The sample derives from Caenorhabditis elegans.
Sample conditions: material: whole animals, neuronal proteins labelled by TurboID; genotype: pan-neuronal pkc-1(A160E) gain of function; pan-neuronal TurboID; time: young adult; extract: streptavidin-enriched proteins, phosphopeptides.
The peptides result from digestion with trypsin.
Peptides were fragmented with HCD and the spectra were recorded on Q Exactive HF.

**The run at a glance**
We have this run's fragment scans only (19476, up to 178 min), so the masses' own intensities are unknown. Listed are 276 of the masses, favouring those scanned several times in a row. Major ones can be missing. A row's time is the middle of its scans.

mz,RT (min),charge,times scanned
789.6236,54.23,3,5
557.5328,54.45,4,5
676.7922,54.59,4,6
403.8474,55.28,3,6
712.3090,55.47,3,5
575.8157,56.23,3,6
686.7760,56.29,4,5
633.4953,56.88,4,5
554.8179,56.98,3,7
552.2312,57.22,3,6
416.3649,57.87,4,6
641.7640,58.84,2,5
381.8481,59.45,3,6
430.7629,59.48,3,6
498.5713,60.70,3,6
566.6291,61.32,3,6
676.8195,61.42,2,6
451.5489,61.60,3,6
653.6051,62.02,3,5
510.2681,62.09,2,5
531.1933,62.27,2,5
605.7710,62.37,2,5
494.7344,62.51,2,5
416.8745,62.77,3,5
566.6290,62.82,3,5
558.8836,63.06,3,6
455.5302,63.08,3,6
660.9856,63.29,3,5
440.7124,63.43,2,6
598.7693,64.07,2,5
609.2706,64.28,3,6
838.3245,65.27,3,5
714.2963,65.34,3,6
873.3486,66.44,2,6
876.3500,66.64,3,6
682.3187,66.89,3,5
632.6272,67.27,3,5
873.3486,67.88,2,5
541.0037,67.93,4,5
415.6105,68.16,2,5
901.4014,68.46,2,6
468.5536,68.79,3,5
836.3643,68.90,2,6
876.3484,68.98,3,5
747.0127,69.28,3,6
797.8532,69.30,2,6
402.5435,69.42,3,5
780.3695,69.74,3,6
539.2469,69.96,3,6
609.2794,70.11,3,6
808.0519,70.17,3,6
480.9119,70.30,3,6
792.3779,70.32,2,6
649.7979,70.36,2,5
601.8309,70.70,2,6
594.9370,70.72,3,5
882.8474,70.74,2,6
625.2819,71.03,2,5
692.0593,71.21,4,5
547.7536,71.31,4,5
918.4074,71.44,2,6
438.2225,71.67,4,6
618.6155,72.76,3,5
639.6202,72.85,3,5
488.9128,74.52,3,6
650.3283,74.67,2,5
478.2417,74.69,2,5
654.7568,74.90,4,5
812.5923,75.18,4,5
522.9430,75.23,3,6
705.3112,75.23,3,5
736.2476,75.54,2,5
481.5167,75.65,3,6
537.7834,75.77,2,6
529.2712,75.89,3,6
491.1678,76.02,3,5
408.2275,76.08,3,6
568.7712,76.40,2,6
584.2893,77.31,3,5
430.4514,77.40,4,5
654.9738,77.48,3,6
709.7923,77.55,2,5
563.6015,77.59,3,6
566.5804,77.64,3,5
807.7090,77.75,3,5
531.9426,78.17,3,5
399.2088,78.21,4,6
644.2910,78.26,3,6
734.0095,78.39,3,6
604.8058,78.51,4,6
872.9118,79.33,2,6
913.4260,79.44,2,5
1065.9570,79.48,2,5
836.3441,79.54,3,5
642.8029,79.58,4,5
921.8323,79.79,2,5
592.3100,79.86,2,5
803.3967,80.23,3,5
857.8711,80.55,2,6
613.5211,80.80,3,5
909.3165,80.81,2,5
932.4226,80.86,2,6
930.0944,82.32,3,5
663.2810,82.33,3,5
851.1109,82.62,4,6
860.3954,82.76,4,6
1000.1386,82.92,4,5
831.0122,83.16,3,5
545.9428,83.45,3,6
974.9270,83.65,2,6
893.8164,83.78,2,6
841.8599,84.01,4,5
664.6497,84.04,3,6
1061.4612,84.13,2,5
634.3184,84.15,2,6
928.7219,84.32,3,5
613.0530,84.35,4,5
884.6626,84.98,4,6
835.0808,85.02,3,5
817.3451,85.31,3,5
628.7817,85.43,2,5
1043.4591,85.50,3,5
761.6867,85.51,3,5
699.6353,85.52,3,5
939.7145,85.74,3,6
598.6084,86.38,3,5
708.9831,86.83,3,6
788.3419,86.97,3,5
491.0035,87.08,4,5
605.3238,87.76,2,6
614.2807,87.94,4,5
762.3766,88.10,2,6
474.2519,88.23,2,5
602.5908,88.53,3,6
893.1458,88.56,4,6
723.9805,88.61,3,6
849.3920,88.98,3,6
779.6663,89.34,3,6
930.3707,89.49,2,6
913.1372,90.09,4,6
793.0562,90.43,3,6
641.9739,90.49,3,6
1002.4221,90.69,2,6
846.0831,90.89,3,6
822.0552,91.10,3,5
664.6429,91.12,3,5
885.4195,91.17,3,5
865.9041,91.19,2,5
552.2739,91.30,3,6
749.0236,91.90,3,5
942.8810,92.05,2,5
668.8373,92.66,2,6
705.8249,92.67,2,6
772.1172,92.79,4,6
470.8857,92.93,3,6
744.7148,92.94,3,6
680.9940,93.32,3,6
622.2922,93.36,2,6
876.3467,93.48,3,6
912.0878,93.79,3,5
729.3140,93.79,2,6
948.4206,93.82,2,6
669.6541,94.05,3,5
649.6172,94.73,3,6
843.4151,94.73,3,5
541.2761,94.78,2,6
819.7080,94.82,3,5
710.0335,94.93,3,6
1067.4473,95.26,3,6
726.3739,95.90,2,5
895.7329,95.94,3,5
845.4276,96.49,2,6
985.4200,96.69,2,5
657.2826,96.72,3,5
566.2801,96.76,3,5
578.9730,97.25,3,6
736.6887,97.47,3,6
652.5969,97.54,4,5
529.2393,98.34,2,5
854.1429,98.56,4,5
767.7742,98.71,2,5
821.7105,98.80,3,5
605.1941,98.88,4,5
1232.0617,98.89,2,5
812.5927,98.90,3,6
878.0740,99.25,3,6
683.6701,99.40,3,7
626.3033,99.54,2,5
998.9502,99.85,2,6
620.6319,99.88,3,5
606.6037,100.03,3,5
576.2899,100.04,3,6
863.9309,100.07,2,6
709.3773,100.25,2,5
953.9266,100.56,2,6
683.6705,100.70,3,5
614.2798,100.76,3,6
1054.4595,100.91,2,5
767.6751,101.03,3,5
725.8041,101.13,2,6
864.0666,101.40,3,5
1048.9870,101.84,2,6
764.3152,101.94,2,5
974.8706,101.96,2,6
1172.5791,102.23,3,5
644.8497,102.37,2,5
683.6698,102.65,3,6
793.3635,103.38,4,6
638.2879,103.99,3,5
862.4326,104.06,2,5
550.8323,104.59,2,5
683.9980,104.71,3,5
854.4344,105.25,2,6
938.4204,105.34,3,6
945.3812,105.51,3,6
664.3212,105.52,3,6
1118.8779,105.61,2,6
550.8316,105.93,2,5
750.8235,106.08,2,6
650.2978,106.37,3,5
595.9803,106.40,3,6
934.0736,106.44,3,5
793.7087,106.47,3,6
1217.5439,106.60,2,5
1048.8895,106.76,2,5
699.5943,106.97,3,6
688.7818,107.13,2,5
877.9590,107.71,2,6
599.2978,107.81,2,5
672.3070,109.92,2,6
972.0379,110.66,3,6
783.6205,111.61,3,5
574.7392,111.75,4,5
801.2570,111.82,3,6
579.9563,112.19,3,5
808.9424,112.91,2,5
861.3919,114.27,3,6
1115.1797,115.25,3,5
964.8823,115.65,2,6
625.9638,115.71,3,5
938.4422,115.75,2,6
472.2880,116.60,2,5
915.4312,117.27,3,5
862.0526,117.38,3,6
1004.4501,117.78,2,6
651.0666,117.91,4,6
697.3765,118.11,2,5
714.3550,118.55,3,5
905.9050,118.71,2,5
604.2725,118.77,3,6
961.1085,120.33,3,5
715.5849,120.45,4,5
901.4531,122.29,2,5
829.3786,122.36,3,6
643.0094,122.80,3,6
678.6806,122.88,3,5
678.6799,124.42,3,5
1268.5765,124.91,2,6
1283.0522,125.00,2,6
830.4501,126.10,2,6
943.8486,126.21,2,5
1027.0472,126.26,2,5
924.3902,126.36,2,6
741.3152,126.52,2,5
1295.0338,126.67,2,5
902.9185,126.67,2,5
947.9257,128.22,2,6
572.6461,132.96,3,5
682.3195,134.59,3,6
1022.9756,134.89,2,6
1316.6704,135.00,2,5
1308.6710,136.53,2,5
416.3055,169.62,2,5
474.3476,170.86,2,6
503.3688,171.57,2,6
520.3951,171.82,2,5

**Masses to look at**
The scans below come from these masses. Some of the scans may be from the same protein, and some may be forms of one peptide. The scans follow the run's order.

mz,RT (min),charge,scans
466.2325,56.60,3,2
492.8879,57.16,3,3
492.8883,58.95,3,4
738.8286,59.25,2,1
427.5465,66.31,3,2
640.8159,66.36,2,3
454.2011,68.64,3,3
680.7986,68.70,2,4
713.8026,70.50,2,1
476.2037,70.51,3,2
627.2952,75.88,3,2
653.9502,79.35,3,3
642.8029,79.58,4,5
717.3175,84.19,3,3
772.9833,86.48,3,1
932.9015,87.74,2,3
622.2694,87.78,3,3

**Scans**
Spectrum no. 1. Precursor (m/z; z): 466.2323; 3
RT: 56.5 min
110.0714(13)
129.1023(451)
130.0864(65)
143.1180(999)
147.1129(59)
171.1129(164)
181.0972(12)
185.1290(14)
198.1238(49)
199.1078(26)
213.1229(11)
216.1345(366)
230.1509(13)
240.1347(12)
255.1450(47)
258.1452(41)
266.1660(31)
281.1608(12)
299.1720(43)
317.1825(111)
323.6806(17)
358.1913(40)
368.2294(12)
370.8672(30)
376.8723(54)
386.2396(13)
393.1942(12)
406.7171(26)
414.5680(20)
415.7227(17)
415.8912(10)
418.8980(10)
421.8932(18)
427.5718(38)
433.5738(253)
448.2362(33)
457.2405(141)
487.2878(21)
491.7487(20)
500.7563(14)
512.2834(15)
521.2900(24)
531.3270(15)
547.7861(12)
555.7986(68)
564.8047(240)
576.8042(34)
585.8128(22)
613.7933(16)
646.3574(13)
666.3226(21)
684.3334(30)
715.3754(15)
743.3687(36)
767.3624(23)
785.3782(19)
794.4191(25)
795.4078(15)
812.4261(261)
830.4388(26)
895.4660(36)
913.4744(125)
Peak labels:
y1-H2O	129.10
y1-NH3	130.09
a2	143.12
y1	147.11
b2	171.11
int. TP-H2O	181.10
int. SK-H2O	198.12
int. TP	199.11
int. SK	216.13
a3	230.15
b3-H2O	240.13
b3	258.15
y4^2+	266.17
int. SKT-H2O	299.17
int. SKT	317.18
y5^2+	323.68
b4-H2O	368.23
b4	386.24
y7-H3PO4^2+	406.72
prec-H3PO4^3+	433.57
y8-H3PO4^2+	457.24
b5	487.29
b10-H3PO4^2+	512.28
y9-H3PO4^2+	521.29
y4	531.33
y10-H3PO4^2+	564.80
b11-H3PO4^2+	576.80
y10^2+	613.79
y5	646.36
y6-H3PO4	715.38
y7-H3PO4	812.43
y8-H3PO4	913.47
Candidates:
#1 GISKTPS[+79.9663]DRVEK | 90%
#2 GISKT[+79.9663]PSDRVEK | 5%
Source protein: Calcineurin-interacting protein 2 (cnp-2, Q9U2D6)

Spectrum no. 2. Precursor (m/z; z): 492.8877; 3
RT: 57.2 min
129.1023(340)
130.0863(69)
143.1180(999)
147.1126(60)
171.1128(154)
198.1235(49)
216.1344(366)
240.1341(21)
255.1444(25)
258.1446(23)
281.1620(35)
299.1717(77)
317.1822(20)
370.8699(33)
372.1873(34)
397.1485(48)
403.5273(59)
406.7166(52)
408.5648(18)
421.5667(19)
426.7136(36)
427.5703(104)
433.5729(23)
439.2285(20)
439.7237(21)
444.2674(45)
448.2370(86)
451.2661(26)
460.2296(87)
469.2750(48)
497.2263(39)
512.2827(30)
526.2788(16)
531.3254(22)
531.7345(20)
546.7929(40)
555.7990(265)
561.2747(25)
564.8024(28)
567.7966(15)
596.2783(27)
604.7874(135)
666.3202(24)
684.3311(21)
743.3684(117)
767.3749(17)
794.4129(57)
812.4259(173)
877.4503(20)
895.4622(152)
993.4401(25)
Relative to scan 1, the neutral mass is about 79.97 Da heavier. The peaks in common include that scan's b2, b3, y1 and y4.
Peak labels:
y1-H2O	129.10
y1-NH3	130.09
a2	143.12
y1	147.11
b2	171.11
int. SK-H2O	198.12
int. SK	216.13
b3-H2O	240.13
b3	258.14
int. SKT[+79.9663]	397.15
y7-H3PO4^2+	406.72
prec-H3PO4^3+	460.23
b5-H3PO4	469.28
y8-H3PO4^2+	497.23
y4	531.33
y9-H3PO4^2+	561.27
y10-H3PO4^2+	604.79
y7-H3PO4	812.43
y8-H3PO4	993.44
Candidates:
#1 GISKT[+79.9663]PS[+79.9663]DRVEK | 98%
Source protein: Calcineurin-interacting protein 2 (cnp-2, Q9U2D6)

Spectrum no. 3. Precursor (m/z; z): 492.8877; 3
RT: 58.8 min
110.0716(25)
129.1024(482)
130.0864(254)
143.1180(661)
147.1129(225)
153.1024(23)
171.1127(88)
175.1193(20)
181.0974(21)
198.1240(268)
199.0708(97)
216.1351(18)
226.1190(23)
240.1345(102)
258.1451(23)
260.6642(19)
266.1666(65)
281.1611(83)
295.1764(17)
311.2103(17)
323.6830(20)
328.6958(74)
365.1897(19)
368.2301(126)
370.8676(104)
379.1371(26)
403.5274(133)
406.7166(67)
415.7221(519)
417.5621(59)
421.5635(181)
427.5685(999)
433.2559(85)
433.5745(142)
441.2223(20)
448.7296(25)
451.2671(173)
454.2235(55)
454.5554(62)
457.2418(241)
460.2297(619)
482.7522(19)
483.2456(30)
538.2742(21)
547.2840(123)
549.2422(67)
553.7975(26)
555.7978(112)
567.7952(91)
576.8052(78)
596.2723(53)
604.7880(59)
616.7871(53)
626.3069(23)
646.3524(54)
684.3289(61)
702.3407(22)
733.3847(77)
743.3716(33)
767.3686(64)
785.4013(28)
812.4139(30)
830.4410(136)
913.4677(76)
Compared with scan 1, this peptide measures about 79.97 Da heavier. Recurring here: that scan's b2, y1, y4^2+, y5 and y5^2+.
Peak labels:
y1-H2O	129.10
y1-NH3	130.09
a2	143.12
y1	147.11
b2-H2O	153.10
b2	171.11
b3-H3PO4	240.13
y2-H2O	258.15
y4^2+	266.17
y5^2+	323.68
b4-H3PO4	368.23
y7-H2O^2+	406.72
y7^2+	415.72
y8-H3PO4^2+	457.24
prec-H3PO4^3+	460.23
b5-H3PO4	549.24
y10-H3PO4^2+	604.79
b11-H3PO4^2+	616.79
y5	646.35
int. PSDRVE	684.33
y6	733.38
y7	830.44
y8-H3PO4	913.47
Candidates:
#1 GIS[+79.9663]KT[+79.9663]PSDRVEK | 99%
Source protein: Calcineurin-interacting protein 2 (cnp-2, Q9U2D6)

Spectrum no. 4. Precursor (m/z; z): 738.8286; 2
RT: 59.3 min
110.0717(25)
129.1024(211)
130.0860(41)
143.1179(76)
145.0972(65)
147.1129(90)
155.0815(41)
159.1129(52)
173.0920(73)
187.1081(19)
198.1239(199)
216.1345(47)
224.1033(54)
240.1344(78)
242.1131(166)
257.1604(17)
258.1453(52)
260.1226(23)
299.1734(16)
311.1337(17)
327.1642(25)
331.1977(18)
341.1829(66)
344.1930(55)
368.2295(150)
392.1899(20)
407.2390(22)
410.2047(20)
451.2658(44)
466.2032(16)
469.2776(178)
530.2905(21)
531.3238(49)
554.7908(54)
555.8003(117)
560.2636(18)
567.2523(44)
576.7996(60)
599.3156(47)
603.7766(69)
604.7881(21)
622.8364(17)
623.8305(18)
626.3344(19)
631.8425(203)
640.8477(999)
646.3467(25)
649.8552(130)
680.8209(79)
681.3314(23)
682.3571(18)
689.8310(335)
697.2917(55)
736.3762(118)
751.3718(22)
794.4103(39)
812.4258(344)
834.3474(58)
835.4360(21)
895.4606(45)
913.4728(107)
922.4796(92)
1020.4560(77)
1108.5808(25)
Compared with scan 1, this peptide measures about 79.97 Da heavier. The peaks in common include scan 1's y1, y4 and y5. Moved by the same mass: that scan's b4 to 466.20, b5 to 567.25.
Peak labels:
y1-H2O	129.10
y1-NH3	130.09
a2	143.12
y1	147.11
b3-H3PO4	240.13
y2-H2O	258.15
b4-H3PO4	368.23
b4	466.20
b5-H3PO4	469.28
y4	531.32
b5	567.25
y10-H3PO4^2+	604.79
y5	646.35
prec-H3PO4^2+	689.83
y7-H3PO4	812.43
y8-H3PO4	913.47
Candidates:
#1 GIS[+79.9663]KTPS[+79.9663]DRVEK | 99%
Source protein: Calcineurin-interacting protein 2 (cnp-2, Q9U2D6)

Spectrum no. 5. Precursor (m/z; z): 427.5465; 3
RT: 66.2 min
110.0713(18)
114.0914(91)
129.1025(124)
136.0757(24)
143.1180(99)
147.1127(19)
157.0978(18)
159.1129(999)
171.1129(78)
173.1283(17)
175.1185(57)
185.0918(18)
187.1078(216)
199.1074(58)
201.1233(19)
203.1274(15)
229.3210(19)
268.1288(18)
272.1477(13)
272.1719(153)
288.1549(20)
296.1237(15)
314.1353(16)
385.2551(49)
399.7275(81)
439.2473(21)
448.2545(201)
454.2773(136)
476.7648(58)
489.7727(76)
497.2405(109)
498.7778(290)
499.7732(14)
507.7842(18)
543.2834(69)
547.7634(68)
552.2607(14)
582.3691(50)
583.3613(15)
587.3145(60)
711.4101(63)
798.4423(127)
Peak labels:
int. PS-CO	157.10
a2	159.11
int. TP-CO	171.11
int. VT-CO	173.13
y1	175.12
int. PS	185.09
b2	187.11
int. TP	199.11
int. VT	201.12
y2	272.17
b3	288.15
int. PSE-H2O	296.12
int. PSE	314.14
y3	385.26
y7-H3PO4^2+	399.73
y8-H3PO4^2+	448.25
y4-H3PO4	454.28
y8^2+	497.24
y9-H3PO4^2+	498.78
y9^2+	547.76
y5-H3PO4	582.37
y6-H3PO4	711.41
y7-H3PO4	798.44
Candidates:
#1 SVTPSEKS[+79.9663]LPR | 99%
Source protein: Calcineurin-interacting protein 2 (cnp-2, Q9U2D6)

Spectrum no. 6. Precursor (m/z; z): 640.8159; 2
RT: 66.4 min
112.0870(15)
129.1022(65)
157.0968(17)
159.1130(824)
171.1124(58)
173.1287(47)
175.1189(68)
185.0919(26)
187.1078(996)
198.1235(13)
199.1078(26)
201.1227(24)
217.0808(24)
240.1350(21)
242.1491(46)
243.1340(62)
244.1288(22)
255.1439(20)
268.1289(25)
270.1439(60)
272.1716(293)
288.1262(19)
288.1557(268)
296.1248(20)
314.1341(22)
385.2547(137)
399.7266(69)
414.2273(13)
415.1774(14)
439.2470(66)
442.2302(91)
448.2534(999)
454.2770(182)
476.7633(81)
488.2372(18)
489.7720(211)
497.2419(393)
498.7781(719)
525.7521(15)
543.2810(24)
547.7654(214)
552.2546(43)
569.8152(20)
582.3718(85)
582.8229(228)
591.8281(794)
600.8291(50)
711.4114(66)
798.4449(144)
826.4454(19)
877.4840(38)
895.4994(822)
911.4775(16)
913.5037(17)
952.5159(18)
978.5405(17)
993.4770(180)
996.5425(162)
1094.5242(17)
The same neutral mass as scan 5, at another charge and at about the same time. Recurring here: scan 5's b2, b3, y1, y2, y3, y8^2+ and y9^2+.
Peak labels:
Imm-R-NH3	112.09
int. PS-CO	157.10
a2	159.11
int. TP-CO	171.11
int. VT-CO	173.13
y1	175.12
int. PS	185.09
b2	187.11
int. TP	199.11
int. VT	201.12
int. SE	217.08
y2-NH3	255.14
b3-H2O	270.14
y2	272.17
b3	288.16
int. PSE-H2O	296.12
int. PSE	314.13
y3	385.25
y7-H3PO4^2+	399.73
int. PSEK	442.23
y8-H3PO4^2+	448.25
y4-H3PO4	454.28
y8-H2O^2+	488.24
y8^2+	497.24
y9-H3PO4^2+	498.78
y9^2+	547.77
y4	552.25
y5-H3PO4	582.37
prec-H3PO4^2+	591.83
y6-H3PO4	711.41
y7-H3PO4	798.44
y8-H3PO4	895.50
b9-H3PO4	911.48
y8	993.48
y9-H3PO4	996.54
y9	1094.52
Candidates:
#1 SVTPSEKS[+79.9663]LPR | 99%
Source protein: Calcineurin-interacting protein 2 (cnp-2, Q9U2D6)

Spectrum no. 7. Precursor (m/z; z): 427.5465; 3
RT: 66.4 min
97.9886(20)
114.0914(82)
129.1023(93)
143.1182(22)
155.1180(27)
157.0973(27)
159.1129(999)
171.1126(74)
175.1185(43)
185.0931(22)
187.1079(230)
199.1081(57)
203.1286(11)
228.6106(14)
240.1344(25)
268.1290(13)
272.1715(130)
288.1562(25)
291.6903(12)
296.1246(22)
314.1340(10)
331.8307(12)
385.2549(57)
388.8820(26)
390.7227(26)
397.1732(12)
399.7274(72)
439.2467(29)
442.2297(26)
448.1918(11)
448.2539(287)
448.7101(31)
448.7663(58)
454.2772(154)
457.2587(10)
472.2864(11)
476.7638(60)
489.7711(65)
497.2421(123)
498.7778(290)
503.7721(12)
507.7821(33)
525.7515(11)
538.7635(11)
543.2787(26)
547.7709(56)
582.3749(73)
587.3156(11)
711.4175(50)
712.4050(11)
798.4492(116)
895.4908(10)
The same precursor as scan 5 and at about the same time. Shared peaks include scan 5's b2, b3, y1, y2, y3, y8^2+ and y9^2+.
Peak labels:
int. PS-CO	157.10
a2	159.11
int. TP-CO	171.11
y1	175.12
int. PS	185.09
b2	187.11
int. TP	199.11
y2	272.17
b3	288.16
y5-H3PO4^2+	291.69
int. PSE-H2O	296.12
int. PSE	314.13
y8^3+	331.83
y3	385.25
y7-H3PO4^2+	399.73
int. PSEK	442.23
y8-H3PO4^2+	448.25
y7^2+	448.71
y4-H3PO4	454.28
y8^2+	497.24
y9-H3PO4^2+	498.78
y9-H2O^2+	538.76
y9^2+	547.77
y5-H3PO4	582.37
y6-H3PO4	711.42
y7-H3PO4	798.45
y8-H3PO4	895.49
Candidates:
#1 SVTPSEKS[+79.9663]LPR | 98%
Source protein: Calcineurin-interacting protein 2 (cnp-2, Q9U2D6)

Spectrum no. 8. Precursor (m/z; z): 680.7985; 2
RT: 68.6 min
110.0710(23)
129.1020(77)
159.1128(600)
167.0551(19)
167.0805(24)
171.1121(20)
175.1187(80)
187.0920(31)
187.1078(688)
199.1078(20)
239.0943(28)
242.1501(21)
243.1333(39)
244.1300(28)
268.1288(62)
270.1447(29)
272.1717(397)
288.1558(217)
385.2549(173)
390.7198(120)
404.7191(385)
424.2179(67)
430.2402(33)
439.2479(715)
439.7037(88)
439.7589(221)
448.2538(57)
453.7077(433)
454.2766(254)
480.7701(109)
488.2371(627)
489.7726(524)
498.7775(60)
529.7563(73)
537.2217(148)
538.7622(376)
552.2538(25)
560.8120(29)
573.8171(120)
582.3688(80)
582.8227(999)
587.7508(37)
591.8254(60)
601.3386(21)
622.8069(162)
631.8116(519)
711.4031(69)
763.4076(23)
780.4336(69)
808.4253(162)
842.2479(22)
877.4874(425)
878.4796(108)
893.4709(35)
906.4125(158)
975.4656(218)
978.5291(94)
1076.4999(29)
Relative to scan 5, the neutral mass is about 79.96 Da heavier. Recurring here: that scan's b2, b3, y1, y2 and y3. Shifted by that mass, divided by the ion's charge: that scan's y8^2+ to 537.22, y9^2+ to 587.75.
Peak labels:
a2	159.11
int. TP-CO	171.11
y1	175.12
b2	187.11
int. TP	199.11
b3-H2O	270.14
y2	272.17
b3	288.16
y3	385.25
y4-H3PO4	454.28
y8-H3PO4^2+	488.24
y8^2+	537.22
y9-H3PO4^2+	538.76
y4	552.25
y5-H3PO4	582.37
y9^2+	587.75
prec-H3PO4^2+	631.81
y8-H3PO4	975.47
Candidates:
#1 SVTPS[+79.9663]EKS[+79.9663]LPR | 99%
Source protein: Calcineurin-interacting protein 2 (cnp-2, Q9U2D6)

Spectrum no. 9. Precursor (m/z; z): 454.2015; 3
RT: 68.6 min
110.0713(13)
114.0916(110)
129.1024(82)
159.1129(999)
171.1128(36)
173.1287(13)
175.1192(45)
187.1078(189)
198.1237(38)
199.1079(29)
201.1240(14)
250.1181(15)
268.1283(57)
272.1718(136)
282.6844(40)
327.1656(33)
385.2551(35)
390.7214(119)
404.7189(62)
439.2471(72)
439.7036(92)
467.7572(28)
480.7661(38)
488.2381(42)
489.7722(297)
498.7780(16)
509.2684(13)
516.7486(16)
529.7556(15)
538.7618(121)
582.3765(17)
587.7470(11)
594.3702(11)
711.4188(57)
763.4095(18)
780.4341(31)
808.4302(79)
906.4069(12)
Same neutral mass as scan 8, at another charge and at about the same time. Shared peaks include that scan's b2, y1, y2, y3 and y9^2+.
Peak labels:
a2	159.11
int. TP-CO	171.11
int. VT-CO	173.13
y1	175.12
b2	187.11
int. TP	199.11
int. VT	201.12
y2	272.17
y3	385.26
y8-H3PO4^2+	488.24
y9-H3PO4^2+	538.76
y5-H3PO4	582.38
y9^2+	587.75
y6-H3PO4	711.42
Candidates:
#1 SVTPS[+79.9663]EKS[+79.9663]LPR | 85%
#2 SVT[+79.9663]PSEKS[+79.9663]LPR | 10%
Source protein: Calcineurin-interacting protein 2 (cnp-2, Q9U2D6)

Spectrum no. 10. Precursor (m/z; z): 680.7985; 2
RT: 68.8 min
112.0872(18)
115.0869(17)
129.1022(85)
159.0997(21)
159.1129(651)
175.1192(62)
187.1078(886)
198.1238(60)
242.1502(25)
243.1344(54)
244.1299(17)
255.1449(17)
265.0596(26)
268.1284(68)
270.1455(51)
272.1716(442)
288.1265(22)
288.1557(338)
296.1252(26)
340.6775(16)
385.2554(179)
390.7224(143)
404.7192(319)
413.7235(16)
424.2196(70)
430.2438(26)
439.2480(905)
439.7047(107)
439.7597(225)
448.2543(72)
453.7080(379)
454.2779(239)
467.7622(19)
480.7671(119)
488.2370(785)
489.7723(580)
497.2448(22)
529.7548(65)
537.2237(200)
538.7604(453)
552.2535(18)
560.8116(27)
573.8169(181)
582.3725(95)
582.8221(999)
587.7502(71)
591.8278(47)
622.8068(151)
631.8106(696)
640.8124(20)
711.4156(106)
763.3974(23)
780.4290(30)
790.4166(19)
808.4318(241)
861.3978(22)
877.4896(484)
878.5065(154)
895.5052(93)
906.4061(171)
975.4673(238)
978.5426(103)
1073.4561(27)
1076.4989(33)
Same precursor as scan 8 and at about the same time. The peaks in common include scan 8's b2, b3, y1, y2, y3, y4, y8^2+ and y9^2+.
Peak labels:
Imm-R-NH3	112.09
a2	159.11
y1	175.12
b2	187.11
y2-NH3	255.14
int. PS[+79.9663]	265.06
b3-H2O	270.15
y2	272.17
b3	288.16
y5^2+	340.68
y3	385.26
y4-H3PO4	454.28
y8-H3PO4^2+	488.24
y8^2+	537.22
y9-H3PO4^2+	538.76
y4	552.25
y5-H3PO4	582.37
y9^2+	587.75
prec-H3PO4^2+	631.81
y6-H3PO4	711.42
y8-H3PO4	975.47
Candidates:
#1 SVTPS[+79.9663]EKS[+79.9663]LPR | 99%
Source protein: Calcineurin-interacting protein 2 (cnp-2, Q9U2D6)

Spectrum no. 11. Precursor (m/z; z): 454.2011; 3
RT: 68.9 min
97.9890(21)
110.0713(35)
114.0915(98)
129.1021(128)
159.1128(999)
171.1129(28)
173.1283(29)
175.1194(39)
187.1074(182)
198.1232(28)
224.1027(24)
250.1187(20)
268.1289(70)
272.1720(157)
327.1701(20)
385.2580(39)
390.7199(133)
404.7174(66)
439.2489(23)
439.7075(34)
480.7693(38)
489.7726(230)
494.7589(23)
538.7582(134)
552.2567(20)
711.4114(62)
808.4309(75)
Same neutral mass as scan 8, in a different charge state and at about the same time. A modification may sit on another residue here, which would move the fragments between the two sites. The peaks in common include scan 8's b2, y1, y2, y3 and y4.
Peak labels:
a2	159.11
y1	175.12
b2	187.11
y2	272.17
y3	385.26
y7-H2O^2+	439.71
y9-H3PO4^2+	538.76
y4	552.26
y6-H3PO4	711.41
Candidates:
#1 SVT[+79.9663]PSEKS[+79.9663]LPR | 60%
#2 SVTPS[+79.9663]EKS[+79.9663]LPR | 40%
Source protein: Calcineurin-interacting protein 2 (cnp-2, Q9U2D6)

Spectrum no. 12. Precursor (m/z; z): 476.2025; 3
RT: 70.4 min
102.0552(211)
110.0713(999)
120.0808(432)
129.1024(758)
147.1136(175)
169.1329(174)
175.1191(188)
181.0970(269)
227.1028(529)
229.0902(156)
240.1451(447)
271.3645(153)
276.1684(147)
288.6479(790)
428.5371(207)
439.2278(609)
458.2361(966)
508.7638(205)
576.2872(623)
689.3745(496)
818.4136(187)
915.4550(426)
Peak labels:
Imm-E	102.06
Imm-H	110.07
y1	175.12
int. PE	227.10
y2	276.17
y4^2+	288.65
y3	439.23
y7^2+	458.24
y8^2+	508.76
y4	576.29
y5	689.37
y6	818.41
y7	915.46
Candidates:
#1 NS[+79.9663]ETPELHYTR | 95%
Source protein: Calcineurin-interacting protein 2 (cnp-2, Q9U2D6)

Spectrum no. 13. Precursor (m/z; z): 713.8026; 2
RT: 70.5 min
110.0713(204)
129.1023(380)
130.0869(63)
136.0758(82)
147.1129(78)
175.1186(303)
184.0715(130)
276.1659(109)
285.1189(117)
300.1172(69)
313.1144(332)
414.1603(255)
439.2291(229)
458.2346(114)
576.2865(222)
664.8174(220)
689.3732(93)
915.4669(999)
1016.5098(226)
The same neutral mass as scan 12, in a different charge state and at about the same time. Shared peaks include that scan's y1, y2, y3, y4, y5, y7 and y7^2+.
Peak labels:
Imm-H	110.07
Imm-Y	136.08
y1	175.12
b2-H3PO4	184.07
y2	276.17
b3-H3PO4	313.11
b4-H3PO4	414.16
y3	439.23
y7^2+	458.23
y4	576.29
prec-H3PO4^2+	664.82
y5	689.37
y7	915.47
y8	1016.51
Candidates:
#1 NS[+79.9663]ETPELHYTR | 95%
Source protein: Calcineurin-interacting protein 2 (cnp-2, Q9U2D6)

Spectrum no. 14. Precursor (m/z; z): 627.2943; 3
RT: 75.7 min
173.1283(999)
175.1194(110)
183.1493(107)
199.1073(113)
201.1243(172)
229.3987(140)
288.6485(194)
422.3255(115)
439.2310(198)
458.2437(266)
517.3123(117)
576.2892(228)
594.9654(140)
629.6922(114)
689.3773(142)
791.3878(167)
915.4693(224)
Compared with scan 13, this peptide measures about 453.27 Da heavier. The peaks in common include scan 13's y1, y3, y4, y5, y7 and y7^2+.
Peak labels:
a2	173.13
y1	175.12
b2	201.12
y4^2+	288.65
y3	439.23
y7^2+	458.24
y4	576.29
y5	689.38
y13-H3PO4^2+	791.39
y7	915.47
Candidates:
#1 SLPRNSET[+79.9663]PELHYTR | 60%
#2 SLPRNS[+79.9663]ETPELHYTR | 25%
Source protein: Calcineurin-interacting protein 2 (cnp-2, Q9U2D6)

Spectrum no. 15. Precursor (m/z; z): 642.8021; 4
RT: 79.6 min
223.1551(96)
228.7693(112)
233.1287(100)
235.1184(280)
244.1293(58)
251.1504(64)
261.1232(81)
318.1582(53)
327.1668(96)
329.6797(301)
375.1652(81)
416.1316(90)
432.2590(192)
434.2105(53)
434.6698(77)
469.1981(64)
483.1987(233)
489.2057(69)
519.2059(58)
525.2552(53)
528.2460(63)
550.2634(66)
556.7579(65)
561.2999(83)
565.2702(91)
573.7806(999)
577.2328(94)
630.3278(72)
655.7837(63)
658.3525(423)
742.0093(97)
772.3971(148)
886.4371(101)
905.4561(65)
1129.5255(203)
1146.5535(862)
Peak labels:
int. HI-CO	223.16
int. PY-CO	233.13
int. PH	235.12
b3	244.13
int. HI	251.15
int. PY	261.12
b4-H3PO4	327.17
y5^2+	329.68
int. PYN	375.17
int. T[+79.9663]PH	416.13
y3	432.26
y8^2+	525.26
int. PSEVH	550.26
y4	561.30
y9-NH3^2+	565.27
y9^2+	573.78
y10^2+	630.33
y5	658.35
y6	772.40
y7	886.44
y9-NH3	1129.53
y9	1146.55
Candidates:
#1 GVST[+79.9663]PHTPSEVHIPYNNPEKER | 40%
#2 GVSTPHT[+79.9663]PSEVHIPYNNPEKER | 30%
#3 GVSTPHTPS[+79.9663]EVHIPYNNPEKER | 10%
Source protein: Calcineurin-interacting protein 2 (cnp-2, Q9U2D6)

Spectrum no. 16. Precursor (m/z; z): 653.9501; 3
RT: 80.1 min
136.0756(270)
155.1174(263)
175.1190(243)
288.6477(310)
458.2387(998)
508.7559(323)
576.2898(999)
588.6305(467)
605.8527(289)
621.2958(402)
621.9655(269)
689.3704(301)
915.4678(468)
Peak labels:
Imm-Y	136.08
y1	175.12
y4^2+	288.65
y7^2+	458.24
y8^2+	508.76
y4	576.29
prec-H3PO4^3+	621.30
y5	689.37
y7	915.47
Candidates:
#1 S[+79.9663]LPRNS[+79.9663]ETPELHYTR | 35%
#2 SLPRNS[+79.9663]ET[+79.9663]PELHYTR | 25%
#3 S[+79.9663]LPRNSET[+79.9663]PELHYTR | 25%
Source protein: Calcineurin-interacting protein 2 (cnp-2, Q9U2D6)

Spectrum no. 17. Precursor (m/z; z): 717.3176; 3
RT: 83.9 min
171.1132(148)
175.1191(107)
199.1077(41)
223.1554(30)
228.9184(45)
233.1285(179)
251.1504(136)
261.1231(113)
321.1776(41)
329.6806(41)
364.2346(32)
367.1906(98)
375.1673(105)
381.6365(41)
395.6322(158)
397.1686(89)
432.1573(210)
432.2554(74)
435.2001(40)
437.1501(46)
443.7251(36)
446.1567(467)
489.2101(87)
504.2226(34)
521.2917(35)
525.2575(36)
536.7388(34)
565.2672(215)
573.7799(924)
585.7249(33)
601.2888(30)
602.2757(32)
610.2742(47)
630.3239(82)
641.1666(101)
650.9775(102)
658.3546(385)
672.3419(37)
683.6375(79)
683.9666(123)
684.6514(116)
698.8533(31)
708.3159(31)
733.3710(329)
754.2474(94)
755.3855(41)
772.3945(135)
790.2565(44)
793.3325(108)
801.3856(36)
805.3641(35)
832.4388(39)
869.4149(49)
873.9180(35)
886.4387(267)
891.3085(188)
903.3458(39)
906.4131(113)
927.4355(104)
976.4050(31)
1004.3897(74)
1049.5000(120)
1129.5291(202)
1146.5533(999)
Peak labels:
a2	171.11
y1	175.12
b2	199.11
int. IH-CO	223.16
int. PY-CO	233.13
int. IH	251.15
int. PY	261.12
y5^2+	329.68
int. IHI	364.23
int. PYN	375.17
b7-H3PO4^2+	397.17
y3	432.26
b7-H2O^2+	437.15
y7^2+	443.73
b7^2+	446.16
int. PYNN	489.21
y8^2+	525.26
y9-NH3^2+	565.27
y9^2+	573.78
y10^2+	630.32
b5	641.17
y5	658.35
y16^3+	683.64
y16^3+ isotope	683.97
prec-H3PO4^3+	684.65
y11^2+	698.85
b6	754.25
y12^2+	755.39
y6	772.39
int. PC[+57.0215]S[+79.9663]DIH	790.26
b7-H3PO4	793.33
y7-NH3	869.41
y7	886.44
b7	891.31
b8-H3PO4	906.41
y15-H3PO4^2+	927.44
b8	1004.39
y8	1049.50
y9-NH3	1129.53
y9	1146.55
Candidates:
#1 TPC[+57.0215]S[+79.9663]DIHIPYNNPEKER | 95%
Source protein: Calcineurin-interacting protein 2 (cnp-2, Q9U2D6)

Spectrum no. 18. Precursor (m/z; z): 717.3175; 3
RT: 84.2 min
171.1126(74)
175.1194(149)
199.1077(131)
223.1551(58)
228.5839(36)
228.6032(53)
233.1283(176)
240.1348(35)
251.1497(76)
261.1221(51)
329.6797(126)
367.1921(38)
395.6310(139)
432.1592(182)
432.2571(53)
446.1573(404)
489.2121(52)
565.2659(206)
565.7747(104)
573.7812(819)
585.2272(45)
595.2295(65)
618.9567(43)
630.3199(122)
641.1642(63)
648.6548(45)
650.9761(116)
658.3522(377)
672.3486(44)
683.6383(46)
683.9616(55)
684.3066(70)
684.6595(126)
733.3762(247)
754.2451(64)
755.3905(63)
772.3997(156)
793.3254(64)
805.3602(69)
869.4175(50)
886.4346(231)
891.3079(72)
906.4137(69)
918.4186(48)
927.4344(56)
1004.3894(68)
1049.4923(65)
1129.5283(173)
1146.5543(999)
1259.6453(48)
The same precursor as scan 17 and at about the same time. Recurring here: that scan's y6, y7, y8, y9, y9^2+, y10^2+, y12^2+ and y16^3+.
Peak labels:
a2	171.11
y1	175.12
b2	199.11
int. IH-CO	223.16
int. PY-CO	233.13
int. IH	251.15
int. PY	261.12
y5^2+	329.68
y3	432.26
b7^2+	446.16
int. PYNN	489.21
y9-NH3^2+	565.27
y9^2+	573.78
y10^2+	630.32
b5	641.16
y5	658.35
y16^3+	683.64
prec-H3PO4^3+	684.66
b6	754.25
y12^2+	755.39
y6	772.40
b7-H3PO4	793.33
y7-NH3	869.42
y7	886.43
b7	891.31
b8-H3PO4	906.41
y15-H3PO4^2+	927.43
b8	1004.39
y8	1049.49
y9-NH3	1129.53
y9	1146.55
y10	1259.65
Candidates:
#1 TPC[+57.0215]S[+79.9663]DIHIPYNNPEKER | 95%
Source protein: Calcineurin-interacting protein 2 (cnp-2, Q9U2D6)

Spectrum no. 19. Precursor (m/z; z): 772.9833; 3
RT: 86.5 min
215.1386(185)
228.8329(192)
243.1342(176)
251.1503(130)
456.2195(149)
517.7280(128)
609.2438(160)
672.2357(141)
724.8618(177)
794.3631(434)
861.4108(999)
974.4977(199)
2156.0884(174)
Peak labels:
int. IH	251.15
b4-H3PO4	456.22
b10^2+	672.24
y7	861.41
y8	974.50
Candidates:
#1 SERT[+79.9663]PC[+57.0215]S[+79.9663]DIHIPYNNPEK | 45%
#2 S[+79.9663]ERTPC[+57.0215]S[+79.9663]DIHIPYNNPEK | 10%
Source protein: Calcineurin-interacting protein 2 (cnp-2, Q9U2D6), if the peptide is right

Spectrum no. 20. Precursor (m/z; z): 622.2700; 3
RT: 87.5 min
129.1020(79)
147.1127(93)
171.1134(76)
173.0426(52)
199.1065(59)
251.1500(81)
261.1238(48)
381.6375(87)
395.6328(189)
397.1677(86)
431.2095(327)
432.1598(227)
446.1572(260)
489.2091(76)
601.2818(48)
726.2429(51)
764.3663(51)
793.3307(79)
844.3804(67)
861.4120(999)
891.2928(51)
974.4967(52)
Peak labels:
y1-H2O	129.10
y1	147.11
a2	171.11
b2	199.11
int. IH	251.15
int. PY	261.12
b7-H3PO4^2+	397.17
y7^2+	431.21
b7^2+	446.16
int. PYNN	489.21
y6	764.37
b7-H3PO4	793.33
y7-NH3	844.38
y7	861.41
y8	974.50
Candidates:
#1 TPC[+57.0215]S[+79.9663]DIHIPYNNPEK | 45%
#2 T[+79.9663]PC[+57.0215]SDIHIPYNNPEK | 45%
Source protein: Calcineurin-interacting protein 2 (cnp-2, Q9U2D6)

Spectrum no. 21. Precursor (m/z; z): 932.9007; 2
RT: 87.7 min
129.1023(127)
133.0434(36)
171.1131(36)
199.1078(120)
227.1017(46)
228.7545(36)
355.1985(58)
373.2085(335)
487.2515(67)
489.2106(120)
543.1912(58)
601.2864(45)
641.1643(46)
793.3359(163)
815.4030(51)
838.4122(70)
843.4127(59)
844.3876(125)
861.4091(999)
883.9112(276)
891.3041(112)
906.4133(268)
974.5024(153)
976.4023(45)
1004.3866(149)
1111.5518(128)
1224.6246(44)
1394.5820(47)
Relative to scan 18, the neutral mass is about 285.14 Da lighter. Shared peaks include scan 18's b2, b5, b7 and b8. Shifted by that mass: scan 18's y5 to 373.21 (y3 here), y6 to 487.25 (y4 here), y7 to 601.29 (y5 here), y9 to 861.41 (y7 here), y10 to 974.50 (y8 here).
Peak labels:
y1-H2O	129.10
Imm-C(cam)	133.04
a2	171.11
b2	199.11
int. PE	227.10
y3-H2O	355.20
y3	373.21
y4	487.25
int. PYNN	489.21
b5-H3PO4	543.19
y5	601.29
b5	641.16
b7-H3PO4	793.34
y7-NH3	844.39
y7	861.41
prec-H3PO4^2+	883.91
b7	891.30
b8-H3PO4	906.41
y8	974.50
b8	1004.39
y9	1111.55
y10	1224.62
Candidates:
#1 TPC[+57.0215]S[+79.9663]DIHIPYNNPEK | 85%
#2 T[+79.9663]PC[+57.0215]SDIHIPYNNPEK | 15%
Source protein: Calcineurin-interacting protein 2 (cnp-2, Q9U2D6)

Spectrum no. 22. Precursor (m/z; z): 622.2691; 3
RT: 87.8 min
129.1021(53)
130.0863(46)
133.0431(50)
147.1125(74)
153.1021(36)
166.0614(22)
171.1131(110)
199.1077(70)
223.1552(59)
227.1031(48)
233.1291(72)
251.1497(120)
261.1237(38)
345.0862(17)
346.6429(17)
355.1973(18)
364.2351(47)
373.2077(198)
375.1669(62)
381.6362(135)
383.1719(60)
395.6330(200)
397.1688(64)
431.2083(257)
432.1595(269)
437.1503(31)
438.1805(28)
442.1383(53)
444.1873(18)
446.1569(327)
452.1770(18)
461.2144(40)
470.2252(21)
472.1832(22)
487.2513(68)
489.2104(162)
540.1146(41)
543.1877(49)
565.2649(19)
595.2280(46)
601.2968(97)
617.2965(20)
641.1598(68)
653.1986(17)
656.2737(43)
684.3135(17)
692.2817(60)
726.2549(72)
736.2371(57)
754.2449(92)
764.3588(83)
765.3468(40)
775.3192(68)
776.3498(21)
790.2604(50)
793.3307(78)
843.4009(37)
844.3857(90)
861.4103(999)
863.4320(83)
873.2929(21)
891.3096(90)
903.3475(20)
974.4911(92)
Same neutral mass as scan 21, at another charge and at about the same time. The peaks in common include scan 21's b2, b5, b7, y3, y4, y5, y7 and y8.
Peak labels:
y1-H2O	129.10
y1-NH3	130.09
Imm-C(cam)	133.04
y1	147.11
a2	171.11
b2	199.11
int. IH-CO	223.16
int. PE	227.10
int. PY-CO	233.13
int. IH	251.15
int. PY	261.12
y3-H2O	355.20
int. IHI	364.24
y3	373.21
int. PYN	375.17
b7-H3PO4^2+	397.17
y7^2+	431.21
b7-H2O^2+	437.15
b7^2+	446.16
y4-NH3	470.23
y4	487.25
int. PYNN	489.21
int. PC[+57.0215]S[+79.9663]D	540.11
b5-H3PO4	543.19
y5	601.30
b5	641.16
int. PC[+57.0215]S[+79.9663]DI	653.20
b6-H3PO4	656.27
a6	726.25
b6-H2O	736.24
b6	754.24
y6	764.36
int. PC[+57.0215]S[+79.9663]DIH	790.26
b7-H3PO4	793.33
y7-H2O	843.40
y7-NH3	844.39
y7	861.41
b7-H2O	873.29
b7	891.31
y8	974.49
Candidates:
#1 TPC[+57.0215]S[+79.9663]DIHIPYNNPEK | 75%
#2 T[+79.9663]PC[+57.0215]SDIHIPYNNPEK | 20%
Source protein: Calcineurin-interacting protein 2 (cnp-2, Q9U2D6)

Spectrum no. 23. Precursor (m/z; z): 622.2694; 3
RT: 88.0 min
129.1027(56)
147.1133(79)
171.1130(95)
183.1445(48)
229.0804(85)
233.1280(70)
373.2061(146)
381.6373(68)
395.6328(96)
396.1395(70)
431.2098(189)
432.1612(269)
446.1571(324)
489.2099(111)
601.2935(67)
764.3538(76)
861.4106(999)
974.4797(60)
Same neutral mass as scan 21, at another charge and at about the same time. A modification may sit on another residue here, which would move the fragments between the two sites. Shared peaks include that scan's y3, y5 and y7.
Peak labels:
y1-H2O	129.10
y1	147.11
y3	373.21
y7^2+	431.21
b7^2+	446.16
int. PYNN	489.21
y5	601.29
y6	764.35
y7	861.41
y8	974.48
Candidates:
#1 T[+79.9663]PC[+57.0215]SDIHIPYNNPEK | 65%
#2 TPC[+57.0215]S[+79.9663]DIHIPYNNPEK | 25%
Source protein: Calcineurin-interacting protein 2 (cnp-2, Q9U2D6)

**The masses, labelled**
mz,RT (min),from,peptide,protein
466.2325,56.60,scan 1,GISKTPS[+79.9663]DRVEK (site uncertain),cnp-2
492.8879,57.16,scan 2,GISKT[+79.9663]PS[+79.9663]DRVEK,cnp-2
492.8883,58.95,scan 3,GIS[+79.9663]KT[+79.9663]PSDRVEK,cnp-2
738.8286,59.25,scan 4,GIS[+79.9663]KTPS[+79.9663]DRVEK,cnp-2
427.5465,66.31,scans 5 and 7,SVTPSEKS[+79.9663]LPR,cnp-2
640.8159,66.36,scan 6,SVTPSEKS[+79.9663]LPR,cnp-2
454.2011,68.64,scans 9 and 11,SVTPS[+79.9663]EKS[+79.9663]LPR (site uncertain),cnp-2
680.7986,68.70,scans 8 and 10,SVTPS[+79.9663]EKS[+79.9663]LPR,cnp-2
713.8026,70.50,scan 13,NS[+79.9663]ETPELHYTR,cnp-2
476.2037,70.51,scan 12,NS[+79.9663]ETPELHYTR,cnp-2
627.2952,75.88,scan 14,SLPRNSET[+79.9663]PELHYTR (site uncertain),cnp-2
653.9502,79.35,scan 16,S[+79.9663]LPRNS[+79.9663]ETPELHYTR (site uncertain),cnp-2
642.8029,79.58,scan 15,GVST[+79.9663]PHTPSEVHIPYNNPEKER (site uncertain),cnp-2
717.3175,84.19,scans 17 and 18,TPC[+57.0215]S[+79.9663]DIHIPYNNPEKER,cnp-2
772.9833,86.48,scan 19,SERT[+79.9663]PC[+57.0215]S[+79.9663]DIHIPYNNPEK (only a guess),"cnp-2, if the peptide is right"
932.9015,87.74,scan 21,TPC[+57.0215]S[+79.9663]DIHIPYNNPEK (site uncertain),cnp-2
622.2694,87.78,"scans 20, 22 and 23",TPC[+57.0215]S[+79.9663]DIHIPYNNPEK (site uncertain),cnp-2

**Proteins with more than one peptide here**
- Scans 1, 2, 3, 4, 5, 6, 7, 8, 9, 10, 11, 12, 13, 14, 15, 16, 17, 18, 20, 21, 22 and 23: 7 peptides of Calcineurin-interacting protein 2 (cnp-2, Q9U2D6). These scans cover residues 576-592, 607-640 and 647-668 of its 732 residues. Scan 19 may belong here too.